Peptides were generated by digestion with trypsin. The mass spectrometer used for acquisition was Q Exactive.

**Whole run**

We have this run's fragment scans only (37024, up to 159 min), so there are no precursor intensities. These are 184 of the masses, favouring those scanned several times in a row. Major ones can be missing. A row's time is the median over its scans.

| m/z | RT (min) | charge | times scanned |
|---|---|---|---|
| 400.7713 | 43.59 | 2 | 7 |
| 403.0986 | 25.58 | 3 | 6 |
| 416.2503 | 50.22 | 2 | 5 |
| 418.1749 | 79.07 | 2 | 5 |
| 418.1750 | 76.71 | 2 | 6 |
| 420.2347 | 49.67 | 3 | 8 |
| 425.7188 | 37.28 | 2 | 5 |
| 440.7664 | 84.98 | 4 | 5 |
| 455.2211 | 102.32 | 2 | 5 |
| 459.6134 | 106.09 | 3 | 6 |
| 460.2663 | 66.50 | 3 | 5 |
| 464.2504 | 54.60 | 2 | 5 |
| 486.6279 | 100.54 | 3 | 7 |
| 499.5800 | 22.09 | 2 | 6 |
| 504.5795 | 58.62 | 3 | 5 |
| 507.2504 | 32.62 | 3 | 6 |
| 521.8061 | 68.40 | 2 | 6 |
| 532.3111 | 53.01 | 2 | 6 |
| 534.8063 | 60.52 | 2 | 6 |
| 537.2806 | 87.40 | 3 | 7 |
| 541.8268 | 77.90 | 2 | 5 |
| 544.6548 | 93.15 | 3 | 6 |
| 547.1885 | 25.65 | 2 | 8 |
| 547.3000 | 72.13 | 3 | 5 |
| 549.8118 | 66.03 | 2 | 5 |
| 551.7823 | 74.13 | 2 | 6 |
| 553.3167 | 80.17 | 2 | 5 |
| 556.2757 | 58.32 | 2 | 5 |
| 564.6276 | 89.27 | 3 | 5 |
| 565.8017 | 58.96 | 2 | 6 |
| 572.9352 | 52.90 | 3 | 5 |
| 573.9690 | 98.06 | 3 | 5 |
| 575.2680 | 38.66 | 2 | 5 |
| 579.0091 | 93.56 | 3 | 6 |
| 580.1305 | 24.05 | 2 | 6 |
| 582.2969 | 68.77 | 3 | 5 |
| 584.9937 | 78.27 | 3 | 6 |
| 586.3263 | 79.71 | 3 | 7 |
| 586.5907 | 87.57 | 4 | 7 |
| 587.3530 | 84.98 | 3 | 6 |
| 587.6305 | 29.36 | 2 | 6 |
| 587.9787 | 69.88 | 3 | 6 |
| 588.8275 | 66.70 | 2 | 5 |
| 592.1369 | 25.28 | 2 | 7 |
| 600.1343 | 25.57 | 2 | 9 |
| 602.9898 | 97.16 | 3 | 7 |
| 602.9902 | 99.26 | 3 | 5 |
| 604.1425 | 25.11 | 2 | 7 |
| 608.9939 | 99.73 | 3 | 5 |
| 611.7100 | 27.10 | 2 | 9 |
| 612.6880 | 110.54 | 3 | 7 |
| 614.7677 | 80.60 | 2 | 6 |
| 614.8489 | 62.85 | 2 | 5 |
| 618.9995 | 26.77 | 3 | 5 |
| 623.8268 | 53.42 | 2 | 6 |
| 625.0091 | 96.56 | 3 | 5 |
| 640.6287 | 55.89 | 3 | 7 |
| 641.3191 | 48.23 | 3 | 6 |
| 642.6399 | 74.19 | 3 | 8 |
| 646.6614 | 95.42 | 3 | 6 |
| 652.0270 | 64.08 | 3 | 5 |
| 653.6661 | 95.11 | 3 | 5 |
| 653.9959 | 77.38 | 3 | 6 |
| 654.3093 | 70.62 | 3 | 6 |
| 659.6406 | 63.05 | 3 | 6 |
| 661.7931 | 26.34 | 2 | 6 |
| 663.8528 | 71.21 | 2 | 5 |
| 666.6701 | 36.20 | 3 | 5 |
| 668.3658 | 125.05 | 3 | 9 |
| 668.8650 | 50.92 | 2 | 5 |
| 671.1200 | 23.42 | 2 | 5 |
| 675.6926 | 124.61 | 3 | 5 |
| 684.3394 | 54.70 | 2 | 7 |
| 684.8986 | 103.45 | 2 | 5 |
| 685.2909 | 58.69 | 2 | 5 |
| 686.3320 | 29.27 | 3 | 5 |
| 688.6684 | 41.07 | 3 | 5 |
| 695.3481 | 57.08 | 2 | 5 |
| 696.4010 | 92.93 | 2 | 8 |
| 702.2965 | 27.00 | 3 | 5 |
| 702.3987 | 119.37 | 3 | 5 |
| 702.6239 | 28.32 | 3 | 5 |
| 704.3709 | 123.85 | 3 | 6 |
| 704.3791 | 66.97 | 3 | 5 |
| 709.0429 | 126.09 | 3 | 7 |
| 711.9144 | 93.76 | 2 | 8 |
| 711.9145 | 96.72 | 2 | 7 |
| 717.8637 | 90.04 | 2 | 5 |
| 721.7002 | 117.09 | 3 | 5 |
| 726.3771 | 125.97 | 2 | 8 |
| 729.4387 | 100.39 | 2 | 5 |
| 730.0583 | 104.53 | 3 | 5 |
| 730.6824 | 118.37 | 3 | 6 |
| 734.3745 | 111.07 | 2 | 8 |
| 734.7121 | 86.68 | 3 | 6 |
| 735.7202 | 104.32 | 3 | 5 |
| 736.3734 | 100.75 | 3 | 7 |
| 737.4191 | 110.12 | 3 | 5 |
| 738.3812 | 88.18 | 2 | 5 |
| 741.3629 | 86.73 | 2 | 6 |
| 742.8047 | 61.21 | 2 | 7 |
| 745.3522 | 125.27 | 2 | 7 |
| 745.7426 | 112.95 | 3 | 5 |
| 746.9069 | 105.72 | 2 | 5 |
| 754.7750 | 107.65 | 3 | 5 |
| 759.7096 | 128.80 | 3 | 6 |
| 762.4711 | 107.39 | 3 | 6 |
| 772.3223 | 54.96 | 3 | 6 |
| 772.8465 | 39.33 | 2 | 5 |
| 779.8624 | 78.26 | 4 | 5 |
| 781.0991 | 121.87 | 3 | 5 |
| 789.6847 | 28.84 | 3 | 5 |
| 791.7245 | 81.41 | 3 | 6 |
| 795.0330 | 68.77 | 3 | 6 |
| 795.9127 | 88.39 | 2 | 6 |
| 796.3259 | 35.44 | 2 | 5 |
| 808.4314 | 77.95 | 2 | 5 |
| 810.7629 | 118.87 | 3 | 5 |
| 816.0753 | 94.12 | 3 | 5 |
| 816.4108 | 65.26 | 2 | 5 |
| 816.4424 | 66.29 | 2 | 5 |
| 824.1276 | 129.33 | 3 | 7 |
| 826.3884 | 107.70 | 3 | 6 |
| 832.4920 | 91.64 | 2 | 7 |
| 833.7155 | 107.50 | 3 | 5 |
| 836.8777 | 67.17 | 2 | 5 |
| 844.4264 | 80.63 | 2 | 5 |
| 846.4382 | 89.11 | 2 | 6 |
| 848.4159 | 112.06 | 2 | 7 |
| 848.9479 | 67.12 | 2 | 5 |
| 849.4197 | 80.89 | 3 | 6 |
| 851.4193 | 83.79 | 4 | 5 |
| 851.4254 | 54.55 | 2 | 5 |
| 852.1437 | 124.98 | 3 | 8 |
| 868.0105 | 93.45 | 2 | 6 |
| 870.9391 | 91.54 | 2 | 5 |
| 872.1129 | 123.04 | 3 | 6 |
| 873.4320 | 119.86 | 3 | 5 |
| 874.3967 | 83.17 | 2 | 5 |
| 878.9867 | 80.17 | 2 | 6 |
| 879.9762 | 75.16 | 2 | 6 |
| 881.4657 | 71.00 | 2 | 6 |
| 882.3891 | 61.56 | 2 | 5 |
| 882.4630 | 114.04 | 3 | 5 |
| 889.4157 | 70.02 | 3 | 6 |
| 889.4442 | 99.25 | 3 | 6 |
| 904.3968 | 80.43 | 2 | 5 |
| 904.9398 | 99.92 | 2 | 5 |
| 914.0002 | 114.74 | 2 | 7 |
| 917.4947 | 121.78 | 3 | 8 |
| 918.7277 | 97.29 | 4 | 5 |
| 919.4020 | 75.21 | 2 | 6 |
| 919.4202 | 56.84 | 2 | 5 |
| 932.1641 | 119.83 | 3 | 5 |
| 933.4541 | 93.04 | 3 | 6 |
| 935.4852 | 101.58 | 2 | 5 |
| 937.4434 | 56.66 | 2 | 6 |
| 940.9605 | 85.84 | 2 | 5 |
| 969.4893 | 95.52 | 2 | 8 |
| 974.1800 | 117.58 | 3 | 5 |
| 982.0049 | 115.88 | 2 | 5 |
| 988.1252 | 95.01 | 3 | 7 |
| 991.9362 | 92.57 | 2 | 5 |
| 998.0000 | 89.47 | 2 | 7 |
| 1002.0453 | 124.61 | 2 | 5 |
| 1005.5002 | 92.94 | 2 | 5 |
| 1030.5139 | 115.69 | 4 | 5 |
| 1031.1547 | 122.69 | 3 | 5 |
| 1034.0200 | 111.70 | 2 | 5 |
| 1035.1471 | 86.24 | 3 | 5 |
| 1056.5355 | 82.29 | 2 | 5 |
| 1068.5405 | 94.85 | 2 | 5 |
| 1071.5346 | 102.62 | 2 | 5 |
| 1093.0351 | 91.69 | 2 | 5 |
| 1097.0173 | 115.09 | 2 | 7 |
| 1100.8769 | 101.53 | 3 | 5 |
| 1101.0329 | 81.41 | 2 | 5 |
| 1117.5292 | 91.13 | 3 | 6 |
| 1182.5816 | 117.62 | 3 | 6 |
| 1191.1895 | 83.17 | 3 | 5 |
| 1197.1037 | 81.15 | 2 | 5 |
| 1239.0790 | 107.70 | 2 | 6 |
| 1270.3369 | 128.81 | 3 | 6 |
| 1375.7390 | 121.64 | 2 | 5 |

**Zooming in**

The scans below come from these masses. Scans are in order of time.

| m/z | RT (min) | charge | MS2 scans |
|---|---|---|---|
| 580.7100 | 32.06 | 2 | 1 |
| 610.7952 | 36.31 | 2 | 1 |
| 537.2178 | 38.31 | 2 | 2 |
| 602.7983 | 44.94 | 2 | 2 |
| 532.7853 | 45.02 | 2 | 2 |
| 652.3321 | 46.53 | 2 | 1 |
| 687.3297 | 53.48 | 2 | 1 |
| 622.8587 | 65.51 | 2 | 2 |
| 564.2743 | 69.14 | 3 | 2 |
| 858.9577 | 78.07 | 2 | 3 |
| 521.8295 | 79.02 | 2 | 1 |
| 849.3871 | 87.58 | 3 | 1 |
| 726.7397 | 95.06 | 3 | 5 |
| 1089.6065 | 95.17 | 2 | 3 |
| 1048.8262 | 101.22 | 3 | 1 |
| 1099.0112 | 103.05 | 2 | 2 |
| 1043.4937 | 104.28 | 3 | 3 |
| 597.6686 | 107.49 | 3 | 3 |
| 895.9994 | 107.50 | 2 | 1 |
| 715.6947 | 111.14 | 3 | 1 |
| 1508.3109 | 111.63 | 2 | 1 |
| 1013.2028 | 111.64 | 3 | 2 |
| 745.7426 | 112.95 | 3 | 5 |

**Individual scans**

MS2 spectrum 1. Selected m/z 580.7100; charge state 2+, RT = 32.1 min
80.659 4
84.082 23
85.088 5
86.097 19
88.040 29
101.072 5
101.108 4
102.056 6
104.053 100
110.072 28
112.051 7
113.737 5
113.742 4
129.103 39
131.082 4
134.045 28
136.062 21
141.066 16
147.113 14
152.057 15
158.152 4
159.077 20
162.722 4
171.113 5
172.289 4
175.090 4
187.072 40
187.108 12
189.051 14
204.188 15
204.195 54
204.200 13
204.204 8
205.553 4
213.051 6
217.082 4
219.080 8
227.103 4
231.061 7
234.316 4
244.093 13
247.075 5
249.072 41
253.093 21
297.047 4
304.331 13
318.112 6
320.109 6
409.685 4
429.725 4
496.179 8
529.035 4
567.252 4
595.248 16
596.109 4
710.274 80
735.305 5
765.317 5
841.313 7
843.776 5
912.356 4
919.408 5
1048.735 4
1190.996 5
Fragment assignments: 134.05: y1 +D, 249.07: y2 +D, 320.11: y3 +A, 253.09: b2 +HD, 496.18: b5 +AGD, 595.25: b6 +V, 710.27: b7 +D, 841.31: b8 +M, 912.36: b9 +A, 231.06: y2-18, 567.25: a6, 244.09: int. DAG, 318.11: int. DMA, 88.04: D immonium, 104.05: M immonium, 110.07: H immonium
Rank 1: HDAGDVDMADD
Probability: 0.99

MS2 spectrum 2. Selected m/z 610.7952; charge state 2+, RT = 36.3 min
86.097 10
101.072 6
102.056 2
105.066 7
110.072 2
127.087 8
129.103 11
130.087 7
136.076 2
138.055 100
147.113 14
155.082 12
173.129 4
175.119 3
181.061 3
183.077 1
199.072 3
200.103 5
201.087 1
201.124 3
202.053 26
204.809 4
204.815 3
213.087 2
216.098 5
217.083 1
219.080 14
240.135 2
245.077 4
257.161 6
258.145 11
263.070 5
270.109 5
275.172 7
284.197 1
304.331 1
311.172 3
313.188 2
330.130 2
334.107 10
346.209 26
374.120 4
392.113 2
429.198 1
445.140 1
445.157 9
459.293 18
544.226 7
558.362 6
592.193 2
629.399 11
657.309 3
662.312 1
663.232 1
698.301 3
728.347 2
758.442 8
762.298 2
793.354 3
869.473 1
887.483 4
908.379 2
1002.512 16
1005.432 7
Fragment assignments: 147.11: y1 +K, 275.17: y2 +Q, 346.21: y3 +A, 459.29: y4 +I, 558.36: y5 +V, 629.40: y6 +A, 758.44: y7 +E, 887.48: y8 +E, 1002.51: y9 +D, 219.08: b2 +AM[+15.9949], 334.11: b3 +D, 592.19: b5 +EE, 663.23: b6 +A, 762.30: b7 +V, 129.10: y1-18, 130.09: y1-17, 257.16: y2-18, 258.15: y2-17, 869.47: y8-18, 155.08: b2-64, 270.11: b3-64, 445.14: b4-18, 698.30: b7-64, 284.20: int. AVI, 313.19: int. IAQ, 330.13: int. EEA, 374.12: int. DEE, 392.11: int. M[+15.9949]DE, 429.20: int. EEAV, 445.16: int. DEEA, 86.10: L/I immonium, 101.07: Q immonium, 102.06: E immonium
Rank 1: AM[+15.9949]DEEAVIAQK
Probability: 0.99

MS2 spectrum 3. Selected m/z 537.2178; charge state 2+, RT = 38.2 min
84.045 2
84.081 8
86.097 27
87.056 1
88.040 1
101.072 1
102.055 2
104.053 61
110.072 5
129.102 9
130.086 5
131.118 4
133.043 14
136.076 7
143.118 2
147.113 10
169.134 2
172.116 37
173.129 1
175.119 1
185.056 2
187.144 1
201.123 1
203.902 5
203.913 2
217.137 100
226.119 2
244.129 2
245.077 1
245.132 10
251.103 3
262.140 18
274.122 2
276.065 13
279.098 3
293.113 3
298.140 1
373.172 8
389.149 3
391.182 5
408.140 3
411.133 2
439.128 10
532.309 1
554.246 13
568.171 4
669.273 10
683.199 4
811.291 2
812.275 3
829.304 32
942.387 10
Fragment assignments: 147.11: y1 +K, 262.14: y2 +D, 391.18: y3 +E, 554.25: y4 +Y, 669.27: y5 +D, 829.30: y6 +C[+57.0215], 942.39: y7 +L, 245.13: b2 +ML, 129.10: y1-18, 130.09: y1-17, 244.13: y2-18, 373.17: y3-18, 811.29: y6-18, 812.28: y6-17, 217.14: a2, 245.08: int. ED, 251.10: int. DY-28, 274.12: int. LC[+57.0215], 276.07: int. C[+57.0215]D, 279.10: int. DY, 293.11: int. YE, 389.15: int. LC[+57.0215]D, 408.14: int. DYE, 439.13: int. C[+57.0215]DY, 568.17: int. C[+57.0215]DYE, 84.05: E-18 immonium, 84.08: K-17 immonium, 86.10: L/I immonium, 88.04: D immonium, 102.06: E immonium, 104.05: M immonium, 133.04: C(cam) immonium, 136.08: Y immonium
Rank 1: MLC[+57.0215]DYEDK
Probability: 0.99

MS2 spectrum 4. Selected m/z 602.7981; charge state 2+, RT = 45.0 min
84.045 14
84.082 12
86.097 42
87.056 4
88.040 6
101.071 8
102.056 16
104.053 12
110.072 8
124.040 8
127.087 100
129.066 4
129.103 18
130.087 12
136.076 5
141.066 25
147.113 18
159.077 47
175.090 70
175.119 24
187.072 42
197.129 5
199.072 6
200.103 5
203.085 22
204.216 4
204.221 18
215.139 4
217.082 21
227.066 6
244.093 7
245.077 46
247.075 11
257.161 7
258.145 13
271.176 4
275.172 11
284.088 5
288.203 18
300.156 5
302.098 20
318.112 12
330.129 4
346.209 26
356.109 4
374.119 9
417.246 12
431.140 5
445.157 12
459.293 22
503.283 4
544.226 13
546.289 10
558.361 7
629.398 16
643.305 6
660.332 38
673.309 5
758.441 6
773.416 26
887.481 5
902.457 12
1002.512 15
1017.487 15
Against scan 2, this peptide measures about 15.99 Da lighter. The peaks in common include that scan's y2, y3, y4, y5, y6, y7, y8 and y9. Moved by the same mass: scan 2's b2 to 203.09, b3 to 318.11.
Fragment assignments: 147.11: y1 +K, 275.17: y2 +Q, 346.21: y3 +A, 459.29: y4 +I, 558.36: y5 +V, 629.40: y6 +A, 758.44: y7 +E, 887.48: y8 +E, 1002.51: y9 +D, 203.09: b2 +AM, 318.11: b3 +D, 129.10: y1-18, 130.09: y1-17, 257.16: y2-18, 258.15: y2-17, 175.09: a2, 300.16: int. EAV, 330.13: int. EEA, 356.11: int. DEE-18, 374.12: int. DEE, 445.16: int. DEEA, 84.05: E-18 immonium, 84.08: K-17 immonium, 86.10: L/I immonium, 88.04: D immonium, 101.07: Q immonium, 102.06: E immonium, 104.05: M immonium
Rank 1: AMDEEAVIAQK
Probability: 0.99

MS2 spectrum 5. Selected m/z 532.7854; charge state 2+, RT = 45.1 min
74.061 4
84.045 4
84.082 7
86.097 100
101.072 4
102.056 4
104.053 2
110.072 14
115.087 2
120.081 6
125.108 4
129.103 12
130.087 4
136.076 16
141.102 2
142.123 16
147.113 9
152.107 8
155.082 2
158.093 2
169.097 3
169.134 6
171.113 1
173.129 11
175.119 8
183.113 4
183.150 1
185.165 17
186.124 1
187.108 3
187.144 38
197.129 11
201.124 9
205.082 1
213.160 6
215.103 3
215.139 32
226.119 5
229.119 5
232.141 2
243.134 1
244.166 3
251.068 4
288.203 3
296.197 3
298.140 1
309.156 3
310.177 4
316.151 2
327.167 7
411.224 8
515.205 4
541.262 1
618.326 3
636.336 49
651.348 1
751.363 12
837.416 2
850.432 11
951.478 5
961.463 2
Fragment assignments: 147.11: y1 +K, 310.18: y2 +Y, 411.22: y3 +T, 636.34: y5 +PQ, 751.36: y6 +D, 850.43: y7 +V, 951.48: y8 +T, 215.14: b2 +LT, 129.10: y1-18, 130.09: y1-17, 618.33: y5-18, 197.13: b2-18, 296.20: b3-18, 187.14: a2, 173.13: int. TV-28, 183.11: int. TV-18, 187.11: int. VD-28, 201.12: int. TV, 215.10: int. VD, 226.12: int. PQ, 298.14: int. TVD-18, 309.16: int. PQT-18, 316.15: int. TVD, 327.17: int. PQT, 74.06: T immonium, 84.05: Q-17 immonium, 84.08: K-17 immonium, 86.10: L/I immonium, 101.07: Q immonium, 136.08: Y immonium
Rank 1: LTVDPQTYK
Probability: 0.99

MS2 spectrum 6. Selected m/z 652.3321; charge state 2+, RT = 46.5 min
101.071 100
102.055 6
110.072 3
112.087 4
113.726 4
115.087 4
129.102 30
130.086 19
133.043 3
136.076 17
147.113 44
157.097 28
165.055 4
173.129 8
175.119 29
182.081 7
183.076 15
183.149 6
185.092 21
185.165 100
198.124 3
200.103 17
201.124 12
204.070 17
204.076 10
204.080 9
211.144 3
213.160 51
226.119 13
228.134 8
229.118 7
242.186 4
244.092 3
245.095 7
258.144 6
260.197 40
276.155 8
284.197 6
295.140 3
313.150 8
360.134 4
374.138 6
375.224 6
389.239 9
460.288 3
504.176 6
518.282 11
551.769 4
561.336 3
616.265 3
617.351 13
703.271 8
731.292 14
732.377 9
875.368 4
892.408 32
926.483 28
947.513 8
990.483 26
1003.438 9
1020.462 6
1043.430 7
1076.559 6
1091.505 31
Fragment assignments: 147.11: y1 +K, 276.16: y2 +E, 389.24: y3 +I, 518.28: y4 +E, 617.35: y5 +V, 732.38: y6 +D, 892.41: y7 +C[+57.0215], 1020.46: y8 +Q, 1091.51: y9 +A, 213.16: b2 +LV, 284.20: b3 +A, 129.10: y1-18, 130.09: y1-17, 258.14: y2-18, 1003.44: y8-17, 185.17: a2, 360.13: int. AQC[+57.0215], 504.18: int. C[+57.0215]DVE, 101.07: Q immonium, 102.06: E immonium, 133.04: C(cam) immonium
Rank 1: LVAQC[+57.0215]DVEIEK
Probability: 0.99

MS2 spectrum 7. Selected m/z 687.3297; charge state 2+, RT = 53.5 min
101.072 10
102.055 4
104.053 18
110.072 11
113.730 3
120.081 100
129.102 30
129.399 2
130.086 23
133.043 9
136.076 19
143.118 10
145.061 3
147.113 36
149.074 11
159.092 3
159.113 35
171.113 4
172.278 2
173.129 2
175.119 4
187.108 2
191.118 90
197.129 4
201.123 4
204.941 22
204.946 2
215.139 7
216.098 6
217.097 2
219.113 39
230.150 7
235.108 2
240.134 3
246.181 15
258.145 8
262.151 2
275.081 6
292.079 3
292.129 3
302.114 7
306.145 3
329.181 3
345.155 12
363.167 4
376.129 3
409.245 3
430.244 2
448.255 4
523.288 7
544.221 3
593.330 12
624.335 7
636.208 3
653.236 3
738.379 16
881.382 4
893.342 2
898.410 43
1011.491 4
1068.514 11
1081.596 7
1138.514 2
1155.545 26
Fragment assignments: 147.11: y1 +K, 246.18: y2 +V, 409.25: y3 +Y, 523.29: y4 +N, 624.34: y5 +T, 738.38: y6 +N, 898.41: y7 +C[+57.0215], 1011.49: y8 +I, 1068.51: y9 +G, 1155.55: y10 +S, 219.11: b2 +AF, 306.15: b3 +S, 363.17: b4 +G, 129.10: y1-18, 130.09: y1-17, 881.38: y7-17, 1138.51: y10-17, 345.16: b4-18, 191.12: a2, 143.12: int. GI-28, 145.06: int. SG, 171.11: int. GI, 216.10: int. NT, 217.10: int. FS-18, 235.11: int. FS, 240.13: int. SGI-18, 258.15: int. SGI, 275.08: int. C[+57.0215]N, 292.13: int. FSG, 376.13: int. C[+57.0215]NT, 120.08: F immonium, 133.04: C(cam) immonium, 136.08: Y immonium
Rank 1: AFSGIC[+57.0215]NTNYVK
Probability: 0.99

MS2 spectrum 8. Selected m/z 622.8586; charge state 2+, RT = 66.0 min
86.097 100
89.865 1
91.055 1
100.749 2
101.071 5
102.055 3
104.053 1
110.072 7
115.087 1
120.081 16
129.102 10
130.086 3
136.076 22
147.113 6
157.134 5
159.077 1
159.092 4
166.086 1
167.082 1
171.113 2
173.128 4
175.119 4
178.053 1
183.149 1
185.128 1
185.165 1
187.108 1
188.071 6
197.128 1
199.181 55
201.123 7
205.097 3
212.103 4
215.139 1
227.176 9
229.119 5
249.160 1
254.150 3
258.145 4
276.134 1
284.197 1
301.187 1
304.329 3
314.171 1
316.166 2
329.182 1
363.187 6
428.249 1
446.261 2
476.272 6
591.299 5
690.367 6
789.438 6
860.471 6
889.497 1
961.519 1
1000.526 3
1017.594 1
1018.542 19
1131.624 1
Fragment assignments: 147.11: y1 +K, 363.19: y3 +SE, 476.27: y4 +L, 591.30: y5 +D, 690.37: y6 +V, 789.44: y7 +V, 860.47: y8 +A, 961.52: y9 +T, 1018.54: y10 +G, 1131.62: y11 +I, 227.18: b2 +LI, 284.20: b3 +G, 129.10: y1-18, 130.09: y1-17, 258.15: y2-18, 1000.53: y10-18, 199.18: a2, 159.08: int. GT, 171.11: int. IG, 173.13: int. LS-28, 201.12: int. LS, 229.12: int. DL, 314.17: int. VVD, 329.18: int. GTAV, 86.10: L/I immonium, 102.06: E immonium
Rank 1: LIGTAVVDLSEK
Probability: 0.99

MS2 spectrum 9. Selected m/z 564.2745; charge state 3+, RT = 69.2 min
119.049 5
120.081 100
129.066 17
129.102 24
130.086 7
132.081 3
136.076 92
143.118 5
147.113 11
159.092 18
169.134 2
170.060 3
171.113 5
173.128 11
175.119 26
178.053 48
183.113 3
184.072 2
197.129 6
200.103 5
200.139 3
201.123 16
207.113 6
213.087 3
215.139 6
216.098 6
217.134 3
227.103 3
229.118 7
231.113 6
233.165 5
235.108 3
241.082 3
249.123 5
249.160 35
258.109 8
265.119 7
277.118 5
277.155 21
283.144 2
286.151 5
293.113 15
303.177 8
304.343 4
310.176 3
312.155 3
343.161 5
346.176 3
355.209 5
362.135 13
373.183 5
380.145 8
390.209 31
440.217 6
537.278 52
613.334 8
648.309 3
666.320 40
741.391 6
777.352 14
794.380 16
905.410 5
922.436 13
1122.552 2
Fragment assignments: 175.12: y1 +R, 303.18: y2 +Q, 390.21: y3 +S, 537.28: y4 +F, 666.32: y5 +E, 794.38: y6 +Q, 922.44: y8 +GA, 1122.55: y10 +SI, 277.16: b2 +YL, 440.22: b3 +Y, 286.15: y2-17, 373.18: y3-17, 648.31: y5-18, 777.35: y6-17, 905.41: y8-17, 249.16: a2, 129.07: int. GA, 143.12: int. IG-28, 171.11: int. IG, 173.13: int. SI-28, 183.11: int. SI-18, 200.10: int. AQ, 201.12: int. SI, 207.11: int. FS-28, 216.10: int. SQ, 235.11: int. FS, 249.12: int. EF-28, 258.11: int. QE, 265.12: int. YE-28, 277.12: int. EF, 293.11: int. YE, 362.14: int. YES-18, 380.15: int. YES, 120.08: F immonium, 136.08: Y immonium
Rank 1: YLYESIGAQEFSQR
Probability: 0.99

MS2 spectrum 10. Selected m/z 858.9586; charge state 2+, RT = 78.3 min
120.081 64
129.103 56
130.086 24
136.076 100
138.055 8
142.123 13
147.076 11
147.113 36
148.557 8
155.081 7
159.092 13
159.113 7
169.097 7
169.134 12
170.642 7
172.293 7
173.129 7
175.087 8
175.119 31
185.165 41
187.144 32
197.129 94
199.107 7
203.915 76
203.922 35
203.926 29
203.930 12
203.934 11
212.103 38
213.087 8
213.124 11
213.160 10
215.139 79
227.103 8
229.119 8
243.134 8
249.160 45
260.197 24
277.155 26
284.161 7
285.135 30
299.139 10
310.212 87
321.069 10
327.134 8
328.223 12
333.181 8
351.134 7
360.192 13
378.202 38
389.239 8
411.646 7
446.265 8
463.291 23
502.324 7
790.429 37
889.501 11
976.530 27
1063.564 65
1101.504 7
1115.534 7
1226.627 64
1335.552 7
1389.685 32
Fragment assignments: 147.11: y1 +K, 260.20: y2 +L, 389.24: y3 +E, 502.32: y4 +L, 790.43: y7 +SSN, 889.50: y8 +V, 976.53: y9 +S, 1063.56: y10 +S, 1226.63: y11 +Y, 1389.69: y12 +Y, 215.14: b2 +IT, 328.22: b3 +L, 129.10: y1-18, 130.09: y1-17, 197.13: b2-18, 310.21: b3-18, 187.14: a2, 243.13: int. LE, 249.16: int. LY-28, 277.16: int. LY, 299.14: int. YY-28, 327.13: int. YY, 360.19: int. TLY-18, 378.20: int. TLY, 136.08: Y immonium
Rank 1: ITLYYSSVSSNLELK
Probability: 0.99

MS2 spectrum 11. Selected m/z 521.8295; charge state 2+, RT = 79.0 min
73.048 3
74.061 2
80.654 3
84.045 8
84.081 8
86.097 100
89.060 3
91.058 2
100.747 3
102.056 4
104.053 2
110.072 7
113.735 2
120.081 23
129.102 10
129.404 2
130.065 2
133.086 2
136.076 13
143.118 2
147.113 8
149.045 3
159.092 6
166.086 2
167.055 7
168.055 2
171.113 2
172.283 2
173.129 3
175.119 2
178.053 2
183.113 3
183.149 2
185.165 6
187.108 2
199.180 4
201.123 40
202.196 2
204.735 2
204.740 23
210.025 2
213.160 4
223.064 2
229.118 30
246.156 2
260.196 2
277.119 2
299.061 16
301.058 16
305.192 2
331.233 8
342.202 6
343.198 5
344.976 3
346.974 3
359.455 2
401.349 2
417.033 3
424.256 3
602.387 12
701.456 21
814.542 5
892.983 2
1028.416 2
Fragment assignments: 147.11: y1 +K, 260.20: y2 +L, 331.23: y3 +A, 602.39: y6 +ASI, 701.46: y7 +V, 814.54: y8 +I, 229.12: b2 +DL, 342.20: b3 +I, 129.10: y1-18, 201.12: a2, 143.12: int. VA-28, 171.11: int. VA, 185.17: int. IV-28, 213.16: int. IV, 343.20: int. ASIA, 84.08: K-17 immonium, 86.10: L/I immonium
Rank 1: DLIVASIALK
Probability: 0.85

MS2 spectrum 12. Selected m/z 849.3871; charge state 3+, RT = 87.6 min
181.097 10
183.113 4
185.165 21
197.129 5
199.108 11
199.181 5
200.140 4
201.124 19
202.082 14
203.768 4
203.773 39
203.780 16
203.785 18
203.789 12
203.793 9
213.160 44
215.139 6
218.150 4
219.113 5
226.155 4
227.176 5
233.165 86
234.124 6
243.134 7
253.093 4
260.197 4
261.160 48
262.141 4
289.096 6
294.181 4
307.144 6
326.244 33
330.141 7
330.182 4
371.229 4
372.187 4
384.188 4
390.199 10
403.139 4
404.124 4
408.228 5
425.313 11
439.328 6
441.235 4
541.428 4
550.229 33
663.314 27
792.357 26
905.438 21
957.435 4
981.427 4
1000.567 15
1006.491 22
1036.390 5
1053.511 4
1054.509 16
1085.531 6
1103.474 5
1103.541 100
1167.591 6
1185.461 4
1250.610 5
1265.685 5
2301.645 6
Fragment assignments: 262.14: y2 +DK, 390.20: y3 +Q, 550.23: y4 +C[+57.0215], 663.31: y5 +L, 792.36: y6 +E, 905.44: y7 +L, 1006.49: y8 +T, 1103.54: y9 +P, 1250.61: y10 +F, 261.16: b2 +FI, 408.23: b3 +F, 981.43: b9, 372.19: y3-18, 1085.53: y9-18, 233.17: a2, 181.10: int. PT-18, 197.13: int. TL-18, 199.11: int. PT, 202.08: int. NS, 215.14: int. TL, 243.13: int. LE, 289.10: int. C[+57.0215]Q, 403.14: int. GGC[+57.0215]Q, 404.12: int. C[+57.0215]QD, 441.24: int. PTLE
Rank 1: FIFGGC[+57.0215]QGNSNNFPTLELC[+57.0215]QDK
Probability: 0.99

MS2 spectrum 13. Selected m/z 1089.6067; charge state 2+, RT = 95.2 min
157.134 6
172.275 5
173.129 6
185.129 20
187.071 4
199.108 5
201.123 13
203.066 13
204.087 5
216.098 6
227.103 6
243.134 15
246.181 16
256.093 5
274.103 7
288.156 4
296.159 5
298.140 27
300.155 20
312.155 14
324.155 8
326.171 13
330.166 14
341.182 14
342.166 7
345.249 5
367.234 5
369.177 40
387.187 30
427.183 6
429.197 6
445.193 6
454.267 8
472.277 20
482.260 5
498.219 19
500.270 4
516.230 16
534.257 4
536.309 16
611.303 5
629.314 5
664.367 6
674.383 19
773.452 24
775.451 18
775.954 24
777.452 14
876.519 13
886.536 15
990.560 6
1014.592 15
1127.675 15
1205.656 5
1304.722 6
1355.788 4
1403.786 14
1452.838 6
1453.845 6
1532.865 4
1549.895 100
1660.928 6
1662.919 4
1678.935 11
Fragment assignments: 246.18: y2 +VK, 345.25: y3 +V, 674.38: y6 +NSQ, 773.45: y7 +V, 886.54: y8 +I, 1014.59: y9 +Q, 1127.68: y10 +L, 1355.79: y12 +EV, 1452.84: y13 +P, 1549.90: y14 +P, 775.45: y14(2+), 1678.94: y15 +E, 185.13: b2 +LA, 300.16: b3 +D, 387.19: b4 +S, 500.27: b5 +I, 629.31: b6 +E, 1532.87: y14-17, 1660.93: y15-18, 369.18: b4-18, 482.26: b5-18, 611.30: b6-18, 157.13: a2, 472.28: a5, 173.13: int. SI-28, 187.07: int. AD, 199.11: int. EP-28, 201.12: int. SI, 203.07: int. DS, 216.10: int. SQ, 227.10: int. EP, 243.13: int. IE, 256.09: int. ADS-18, 274.10: int. ADS, 312.16: int. SIE-18, 324.16: int. EPP, 326.17: int. PEV, 330.17: int. SIE, 445.19: int. DSIE, 536.31: int. PPEVL, 664.37: int. PPEVLQ, 775.95: y14(2+)+i, 1453.85: y13+i
Rank 1: LADSIEPPEVLQIVNSQVVK
Probability: 0.99

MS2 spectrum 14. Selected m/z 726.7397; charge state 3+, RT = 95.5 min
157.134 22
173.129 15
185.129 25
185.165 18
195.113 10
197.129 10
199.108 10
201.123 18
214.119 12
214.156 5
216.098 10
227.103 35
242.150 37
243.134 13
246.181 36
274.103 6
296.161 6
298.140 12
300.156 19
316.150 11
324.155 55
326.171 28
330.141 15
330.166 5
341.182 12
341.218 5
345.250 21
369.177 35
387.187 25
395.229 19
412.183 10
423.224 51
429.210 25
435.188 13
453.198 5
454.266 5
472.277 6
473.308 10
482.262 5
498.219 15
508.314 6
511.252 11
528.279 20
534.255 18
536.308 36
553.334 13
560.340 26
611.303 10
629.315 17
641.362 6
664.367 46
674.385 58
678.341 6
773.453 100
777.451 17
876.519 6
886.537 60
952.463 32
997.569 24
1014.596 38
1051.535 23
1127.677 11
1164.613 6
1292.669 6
Same neutral mass as scan 13, at another charge and at about the same time. Shared peaks include that scan's b6, y2, y3, y6, y7, y8, y9 and y10.
Fragment assignments: 246.18: y2 +VK, 345.25: y3 +V, 173.13: y3(2+), 473.31: y4 +Q, 560.34: y5 +S, 674.39: y6 +N, 773.45: y7 +V, 886.54: y8 +I, 1014.60: y9 +Q, 1127.68: y10 +L, 185.13: b2 +LA, 300.16: b3 +D, 387.19: b4 +S, 629.32: b6 +IE, 952.46: b9 +PPE, 1051.54: b10 +V, 1164.61: b11 +L, 1292.67: b12 +Q, 997.57: y9-17, 369.18: b4-18, 482.26: b5-18, 611.30: b6-18, 157.13: a2, 195.11: int. PP, 199.11: int. EP-28, 201.12: int. SI, 214.12: int. VN, 214.16: int. LQ-28, 216.10: int. SQ, 227.10: int. EP, 242.15: int. LQ, 243.13: int. IE, 274.10: int. ADS, 298.14: int. DSI-18, 316.15: int. DSI, 324.16: int. EPP, 326.17: int. PEV, 330.14: int. NSQ, 330.17: int. SIE, 341.22: int. VLQ, 423.22: int. PPEV, 429.21: int. VNSQ, 453.20: int. EPPE, 536.31: int. PPEVL, 664.37: int. PPEVLQ
Rank 1: LADSIEPPEVLQIVNSQVVK
Probability: 0.99

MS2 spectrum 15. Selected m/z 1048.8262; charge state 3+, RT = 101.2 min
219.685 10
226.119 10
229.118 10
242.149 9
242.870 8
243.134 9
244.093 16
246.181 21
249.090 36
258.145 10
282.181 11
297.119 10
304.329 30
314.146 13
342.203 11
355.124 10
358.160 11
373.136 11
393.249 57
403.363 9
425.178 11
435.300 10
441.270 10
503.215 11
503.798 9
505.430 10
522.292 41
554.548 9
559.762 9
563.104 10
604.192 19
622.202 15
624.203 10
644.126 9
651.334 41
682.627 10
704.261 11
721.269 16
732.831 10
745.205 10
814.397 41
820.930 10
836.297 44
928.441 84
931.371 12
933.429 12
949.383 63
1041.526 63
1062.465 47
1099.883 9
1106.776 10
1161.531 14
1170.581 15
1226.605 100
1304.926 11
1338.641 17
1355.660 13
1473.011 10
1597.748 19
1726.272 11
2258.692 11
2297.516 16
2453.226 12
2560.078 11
Fragment assignments: 246.18: y2 +VK, 393.25: y3 +F, 522.29: y4 +E, 651.33: y5 +E, 814.40: y6 +Y, 928.44: y7 +N, 1041.53: y8 +I, 1226.61: y10 +GQ, 1597.75: y13 +DQQ, 249.09: b2 +M[+15.9949]T, 622.20: b5 +DEE, 721.27: b6 +V, 836.30: b7 +D, 949.38: b8 +L, 1062.47: b9 +L, 1161.53: b10 +V, 604.19: b5-18, 931.37: b8-18, 229.12: int. EV, 242.15: int. QI, 243.13: int. LE, 244.09: int. DQ, 258.15: int. SGL, 314.15: int. QQG, 342.20: int. DLL, 355.12: int. EDQ-18, 358.16: int. EEV, 373.14: int. EDQ, 441.27: int. VDLL
Rank 1: M[+15.9949]TDEEVDLLVSGLEDQQGQINYEEFVK
Probability: 0.99

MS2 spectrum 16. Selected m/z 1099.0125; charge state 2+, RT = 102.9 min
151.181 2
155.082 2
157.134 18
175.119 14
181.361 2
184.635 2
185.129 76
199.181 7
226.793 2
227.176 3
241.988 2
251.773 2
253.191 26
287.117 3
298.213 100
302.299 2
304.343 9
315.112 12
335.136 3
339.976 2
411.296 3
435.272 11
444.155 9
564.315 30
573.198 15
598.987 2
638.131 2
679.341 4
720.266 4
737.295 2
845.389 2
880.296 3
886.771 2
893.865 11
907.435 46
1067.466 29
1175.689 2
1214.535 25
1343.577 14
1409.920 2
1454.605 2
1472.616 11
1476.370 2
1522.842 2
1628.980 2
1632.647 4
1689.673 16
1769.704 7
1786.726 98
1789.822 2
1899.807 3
Fragment assignments: no ion series assigned
Rank 1: no peptide assigned

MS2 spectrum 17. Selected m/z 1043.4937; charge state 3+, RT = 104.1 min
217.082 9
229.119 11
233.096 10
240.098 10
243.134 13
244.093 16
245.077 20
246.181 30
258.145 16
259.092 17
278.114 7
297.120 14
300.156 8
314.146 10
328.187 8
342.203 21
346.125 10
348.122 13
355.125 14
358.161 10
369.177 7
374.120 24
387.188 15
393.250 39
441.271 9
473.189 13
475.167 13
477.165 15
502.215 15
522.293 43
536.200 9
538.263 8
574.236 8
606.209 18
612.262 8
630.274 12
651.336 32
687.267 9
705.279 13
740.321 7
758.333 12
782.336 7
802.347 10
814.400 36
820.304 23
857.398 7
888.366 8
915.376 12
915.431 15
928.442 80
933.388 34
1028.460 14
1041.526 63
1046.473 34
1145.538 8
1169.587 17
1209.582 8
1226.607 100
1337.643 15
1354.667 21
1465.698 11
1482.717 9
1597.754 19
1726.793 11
Against scan 15, this peptide measures about 16.00 Da lighter. The peaks in common include that scan's y3, y4, y5, y6, y7, y8, y10 and y13. Shifted by that mass: scan 15's b2 to 233.10, b5 to 606.21, b6 to 705.28, b7 to 820.30, b8 to 933.39.
Fragment assignments: 246.18: y2 +VK, 393.25: y3 +F, 522.29: y4 +E, 651.34: y5 +E, 814.40: y6 +Y, 928.44: y7 +N, 1041.53: y8 +I, 1169.59: y9 +Q, 1226.61: y10 +G, 1354.67: y11 +Q, 1482.72: y12 +Q, 1597.75: y13 +D, 1726.79: y14 +E, 233.10: b2 +MT, 348.12: b3 +D, 477.17: b4 +E, 606.21: b5 +E, 705.28: b6 +V, 820.30: b7 +D, 933.39: b8 +L, 1046.47: b9 +L, 1145.54: b10 +V, 1209.58: y10-17, 1337.64: y11-17, 1465.70: y12-17, 687.27: b6-18, 915.38: b8-18, 1028.46: b9-18, 217.08: int. TD, 229.12: int. EV, 243.13: int. LE, 244.09: int. DQ, 245.08: int. DE, 258.15: int. SGL, 259.09: int. EE, 278.11: int. NY, 300.16: int. GLE, 314.15: int. QQG, 328.19: int. VDL, 342.20: int. DLL, 346.13: int. TDE, 358.16: int. EEV, 374.12: int. DEE, 387.19: int. SGLE, 441.27: int. VDLL, 473.19: int. DEEV, 475.17: int. TDEE, 536.20: int. NYEE
Rank 1: MTDEEVDLLVSGLEDQQGQINYEEFVK
Probability: 0.99

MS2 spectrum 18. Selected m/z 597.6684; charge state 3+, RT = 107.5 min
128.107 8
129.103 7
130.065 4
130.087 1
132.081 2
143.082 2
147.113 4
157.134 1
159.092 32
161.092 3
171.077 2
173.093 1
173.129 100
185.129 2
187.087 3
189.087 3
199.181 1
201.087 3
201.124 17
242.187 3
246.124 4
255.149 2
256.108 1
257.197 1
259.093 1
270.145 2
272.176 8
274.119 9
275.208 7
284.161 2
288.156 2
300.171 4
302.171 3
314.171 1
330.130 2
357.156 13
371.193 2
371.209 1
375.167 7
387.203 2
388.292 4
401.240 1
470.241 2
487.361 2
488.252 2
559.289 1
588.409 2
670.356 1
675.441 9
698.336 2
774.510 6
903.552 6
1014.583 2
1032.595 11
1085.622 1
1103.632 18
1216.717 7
Fragment assignments: 147.11: y1 +K, 275.21: y2 +K, 388.29: y3 +I, 487.36: y4 +V, 588.41: y5 +T, 675.44: y6 +S, 774.51: y7 +V, 903.55: y8 +E, 1032.60: y9 +E, 1103.63: y10 +A, 1216.72: y11 +L, 201.12: b2 +SI, 302.17: b3 +T, 129.10: y1-18, 130.09: y1-17, 257.20: y2-18, 1014.58: y9-18, 1085.62: y10-18, 284.16: b3-18, 371.19: b4-18, 670.36: b6-18, 173.13: a2, 157.13: int. LA-28, 161.09: int. TS-28, 171.08: int. TS-18, 173.09: int. AE-28, 185.13: int. LA, 189.09: int. TS, 201.09: int. AE, 242.19: int. IK, 246.12: int. SW-28, 256.11: int. SW-18, 259.09: int. EE, 270.15: int. VST-18, 272.18: int. WL-28, 274.12: int. SW, 288.16: int. VST, 300.17: int. WL, 314.17: int. LAE, 330.13: int. AEE, 357.16: int. TSW-18, 371.21: int. WLA, 375.17: int. TSW, 387.20: int. SWL, 401.24: int. STVI, 488.25: int. ITSW, 159.09: W immonium
Rank 1: SITSWLAEEVSTVIKK
Probability: 0.99

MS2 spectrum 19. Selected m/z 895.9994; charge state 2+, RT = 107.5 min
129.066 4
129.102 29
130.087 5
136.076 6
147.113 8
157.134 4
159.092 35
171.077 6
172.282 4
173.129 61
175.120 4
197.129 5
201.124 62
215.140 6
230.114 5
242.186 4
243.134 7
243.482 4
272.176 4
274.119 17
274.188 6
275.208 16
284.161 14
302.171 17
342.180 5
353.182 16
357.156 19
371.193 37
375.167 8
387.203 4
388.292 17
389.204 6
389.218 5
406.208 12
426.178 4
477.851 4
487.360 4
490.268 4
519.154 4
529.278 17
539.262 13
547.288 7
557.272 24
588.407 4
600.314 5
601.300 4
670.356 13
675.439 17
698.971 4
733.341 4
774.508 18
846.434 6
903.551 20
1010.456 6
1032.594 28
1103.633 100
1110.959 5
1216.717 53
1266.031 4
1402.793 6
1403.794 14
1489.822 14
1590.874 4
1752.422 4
The same neutral mass as scan 18, in a different charge state and at about the same time. Shared peaks include scan 18's y4, y5, y6, y7, y8, y9, y10 and y11.
Fragment assignments: 147.11: y1 +K, 275.21: y2 +K, 388.29: y3 +I, 487.36: y4 +V, 588.41: y5 +T, 675.44: y6 +S, 774.51: y7 +V, 903.55: y8 +E, 1032.59: y9 +E, 1103.63: y10 +A, 1216.72: y11 +L, 1402.79: y12 +W, 1489.82: y13 +S, 1590.87: y14 +T, 201.12: b2 +SI, 302.17: b3 +T, 389.20: b4 +S, 129.10: y1-18, 130.09: y1-17, 284.16: b3-18, 371.19: b4-18, 557.27: b5-18, 670.36: b6-18, 173.13: a2, 197.13: int. IT-18, 215.14: int. IT, 242.19: int. IK, 274.12: int. SW, 357.16: int. TSW-18, 375.17: int. TSW, 387.20: int. SWL, 159.09: W immonium
Rank 1: SITSWLAEEVSTVIKK
Probability: 0.99

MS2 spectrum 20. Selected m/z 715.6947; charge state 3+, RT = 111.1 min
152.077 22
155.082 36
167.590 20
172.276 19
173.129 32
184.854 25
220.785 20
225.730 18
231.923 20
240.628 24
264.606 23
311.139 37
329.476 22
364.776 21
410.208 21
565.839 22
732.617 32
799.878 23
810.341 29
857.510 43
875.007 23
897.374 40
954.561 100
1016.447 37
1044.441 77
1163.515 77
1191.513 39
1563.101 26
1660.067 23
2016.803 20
Fragment assignments: 857.51: y8, 954.56: y9 +P, 810.34: b6, 897.37: b7 +S, 1044.44: b8 +F, 1191.51: b9 +F, 1016.45: a8, 1163.52: a9
Rank 1: DREFFDSFFPGLVNDIVK
Probability: 0.90

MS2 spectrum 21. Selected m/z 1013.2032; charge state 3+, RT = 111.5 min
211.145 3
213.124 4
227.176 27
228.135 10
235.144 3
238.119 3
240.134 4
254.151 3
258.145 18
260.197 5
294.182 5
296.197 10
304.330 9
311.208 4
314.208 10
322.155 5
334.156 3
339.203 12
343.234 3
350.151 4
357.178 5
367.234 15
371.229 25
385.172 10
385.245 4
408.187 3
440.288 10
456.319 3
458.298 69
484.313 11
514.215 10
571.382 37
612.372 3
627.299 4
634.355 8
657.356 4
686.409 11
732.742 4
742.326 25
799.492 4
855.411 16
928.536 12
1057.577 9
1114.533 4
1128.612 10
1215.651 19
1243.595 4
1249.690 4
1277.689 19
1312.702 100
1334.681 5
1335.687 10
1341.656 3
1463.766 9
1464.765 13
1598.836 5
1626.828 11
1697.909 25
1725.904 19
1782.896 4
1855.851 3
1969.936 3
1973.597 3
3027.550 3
Fragment assignments: no ion series assigned
Rank 1: no confident match

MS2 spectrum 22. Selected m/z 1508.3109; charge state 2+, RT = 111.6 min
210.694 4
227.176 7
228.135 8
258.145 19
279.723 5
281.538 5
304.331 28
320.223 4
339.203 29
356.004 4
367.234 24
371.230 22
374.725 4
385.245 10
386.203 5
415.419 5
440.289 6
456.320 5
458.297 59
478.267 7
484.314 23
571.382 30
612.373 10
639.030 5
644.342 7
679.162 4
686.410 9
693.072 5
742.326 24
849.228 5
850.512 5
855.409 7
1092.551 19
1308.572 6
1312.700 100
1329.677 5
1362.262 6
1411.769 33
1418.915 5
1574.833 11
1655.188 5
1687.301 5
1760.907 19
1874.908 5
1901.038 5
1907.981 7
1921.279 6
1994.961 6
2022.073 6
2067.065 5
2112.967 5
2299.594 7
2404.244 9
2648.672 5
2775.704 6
Fragment assignments: 458.30: y4, 571.38: y5 +L, 686.41: y6 +D, 1312.70: y12, 1411.77: y13 +V, 1574.83: y14 +Y, 1760.91: y15 +W, 1907.98: y16 +F, 2404.24: y21, 227.18: b2 +LI, 385.25: b4 +SA, 484.31: b5 +V, 612.37: b6 +Q, 440.29: y4-18, 367.23: b4-18, 456.32: a5, 228.14: int. VQ, 258.15: int. SAV, 339.20: int. QPL, 371.23: int. ISAV, 386.20: int. SAVQ, 644.34: int. PLQGTF
Rank 1: LISAVQPLQGTFWYVPSAEELDLPTLK
Probability: 0.90

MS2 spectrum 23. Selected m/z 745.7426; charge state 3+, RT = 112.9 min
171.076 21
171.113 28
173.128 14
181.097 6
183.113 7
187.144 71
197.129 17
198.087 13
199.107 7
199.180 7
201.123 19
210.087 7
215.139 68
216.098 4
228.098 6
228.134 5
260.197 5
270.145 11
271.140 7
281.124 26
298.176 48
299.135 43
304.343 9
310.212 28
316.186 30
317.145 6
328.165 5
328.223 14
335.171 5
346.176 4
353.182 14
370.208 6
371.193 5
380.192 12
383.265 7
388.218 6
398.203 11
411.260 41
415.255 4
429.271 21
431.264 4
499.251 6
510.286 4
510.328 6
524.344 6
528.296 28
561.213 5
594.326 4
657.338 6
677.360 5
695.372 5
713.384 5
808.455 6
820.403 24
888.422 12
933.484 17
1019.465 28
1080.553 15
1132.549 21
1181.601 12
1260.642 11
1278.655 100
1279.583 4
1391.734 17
Fragment assignments: no ion series assigned
Rank 1: none found

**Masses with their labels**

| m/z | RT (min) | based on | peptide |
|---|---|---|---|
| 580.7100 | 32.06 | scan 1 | HDAGDVDMADD |
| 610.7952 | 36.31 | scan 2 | AM[+15.9949]DEEAVIAQK |
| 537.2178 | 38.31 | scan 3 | MLC[+57.0215]DYEDK |
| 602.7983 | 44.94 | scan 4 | AMDEEAVIAQK |
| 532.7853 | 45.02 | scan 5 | LTVDPQTYK |
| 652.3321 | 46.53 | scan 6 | LVAQC[+57.0215]DVEIEK |
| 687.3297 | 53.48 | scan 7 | AFSGIC[+57.0215]NTNYVK |
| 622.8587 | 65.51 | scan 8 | LIGTAVVDLSEK |
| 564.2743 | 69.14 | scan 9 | YLYESIGAQEFSQR |
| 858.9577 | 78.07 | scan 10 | ITLYYSSVSSNLELK |
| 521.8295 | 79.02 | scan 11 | DLIVASIALK |
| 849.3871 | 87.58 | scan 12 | FIFGGC[+57.0215]QGNSNNFPTLELC[+57.0215]QDK |
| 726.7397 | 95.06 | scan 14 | LADSIEPPEVLQIVNSQVVK |
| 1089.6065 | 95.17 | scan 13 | LADSIEPPEVLQIVNSQVVK |
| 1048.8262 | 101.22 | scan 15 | M[+15.9949]TDEEVDLLVSGLEDQQGQINYEEFVK |
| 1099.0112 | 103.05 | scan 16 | unlabelled |
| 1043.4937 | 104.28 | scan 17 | MTDEEVDLLVSGLEDQQGQINYEEFVK |
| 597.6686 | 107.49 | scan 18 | SITSWLAEEVSTVIKK |
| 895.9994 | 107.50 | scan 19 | SITSWLAEEVSTVIKK |
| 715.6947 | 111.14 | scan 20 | DREFFDSFFPGLVNDIVK |
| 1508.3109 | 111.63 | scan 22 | LISAVQPLQGTFWYVPSAEELDLPTLK |
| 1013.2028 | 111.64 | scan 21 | unlabelled |
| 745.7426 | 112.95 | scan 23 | unlabelled |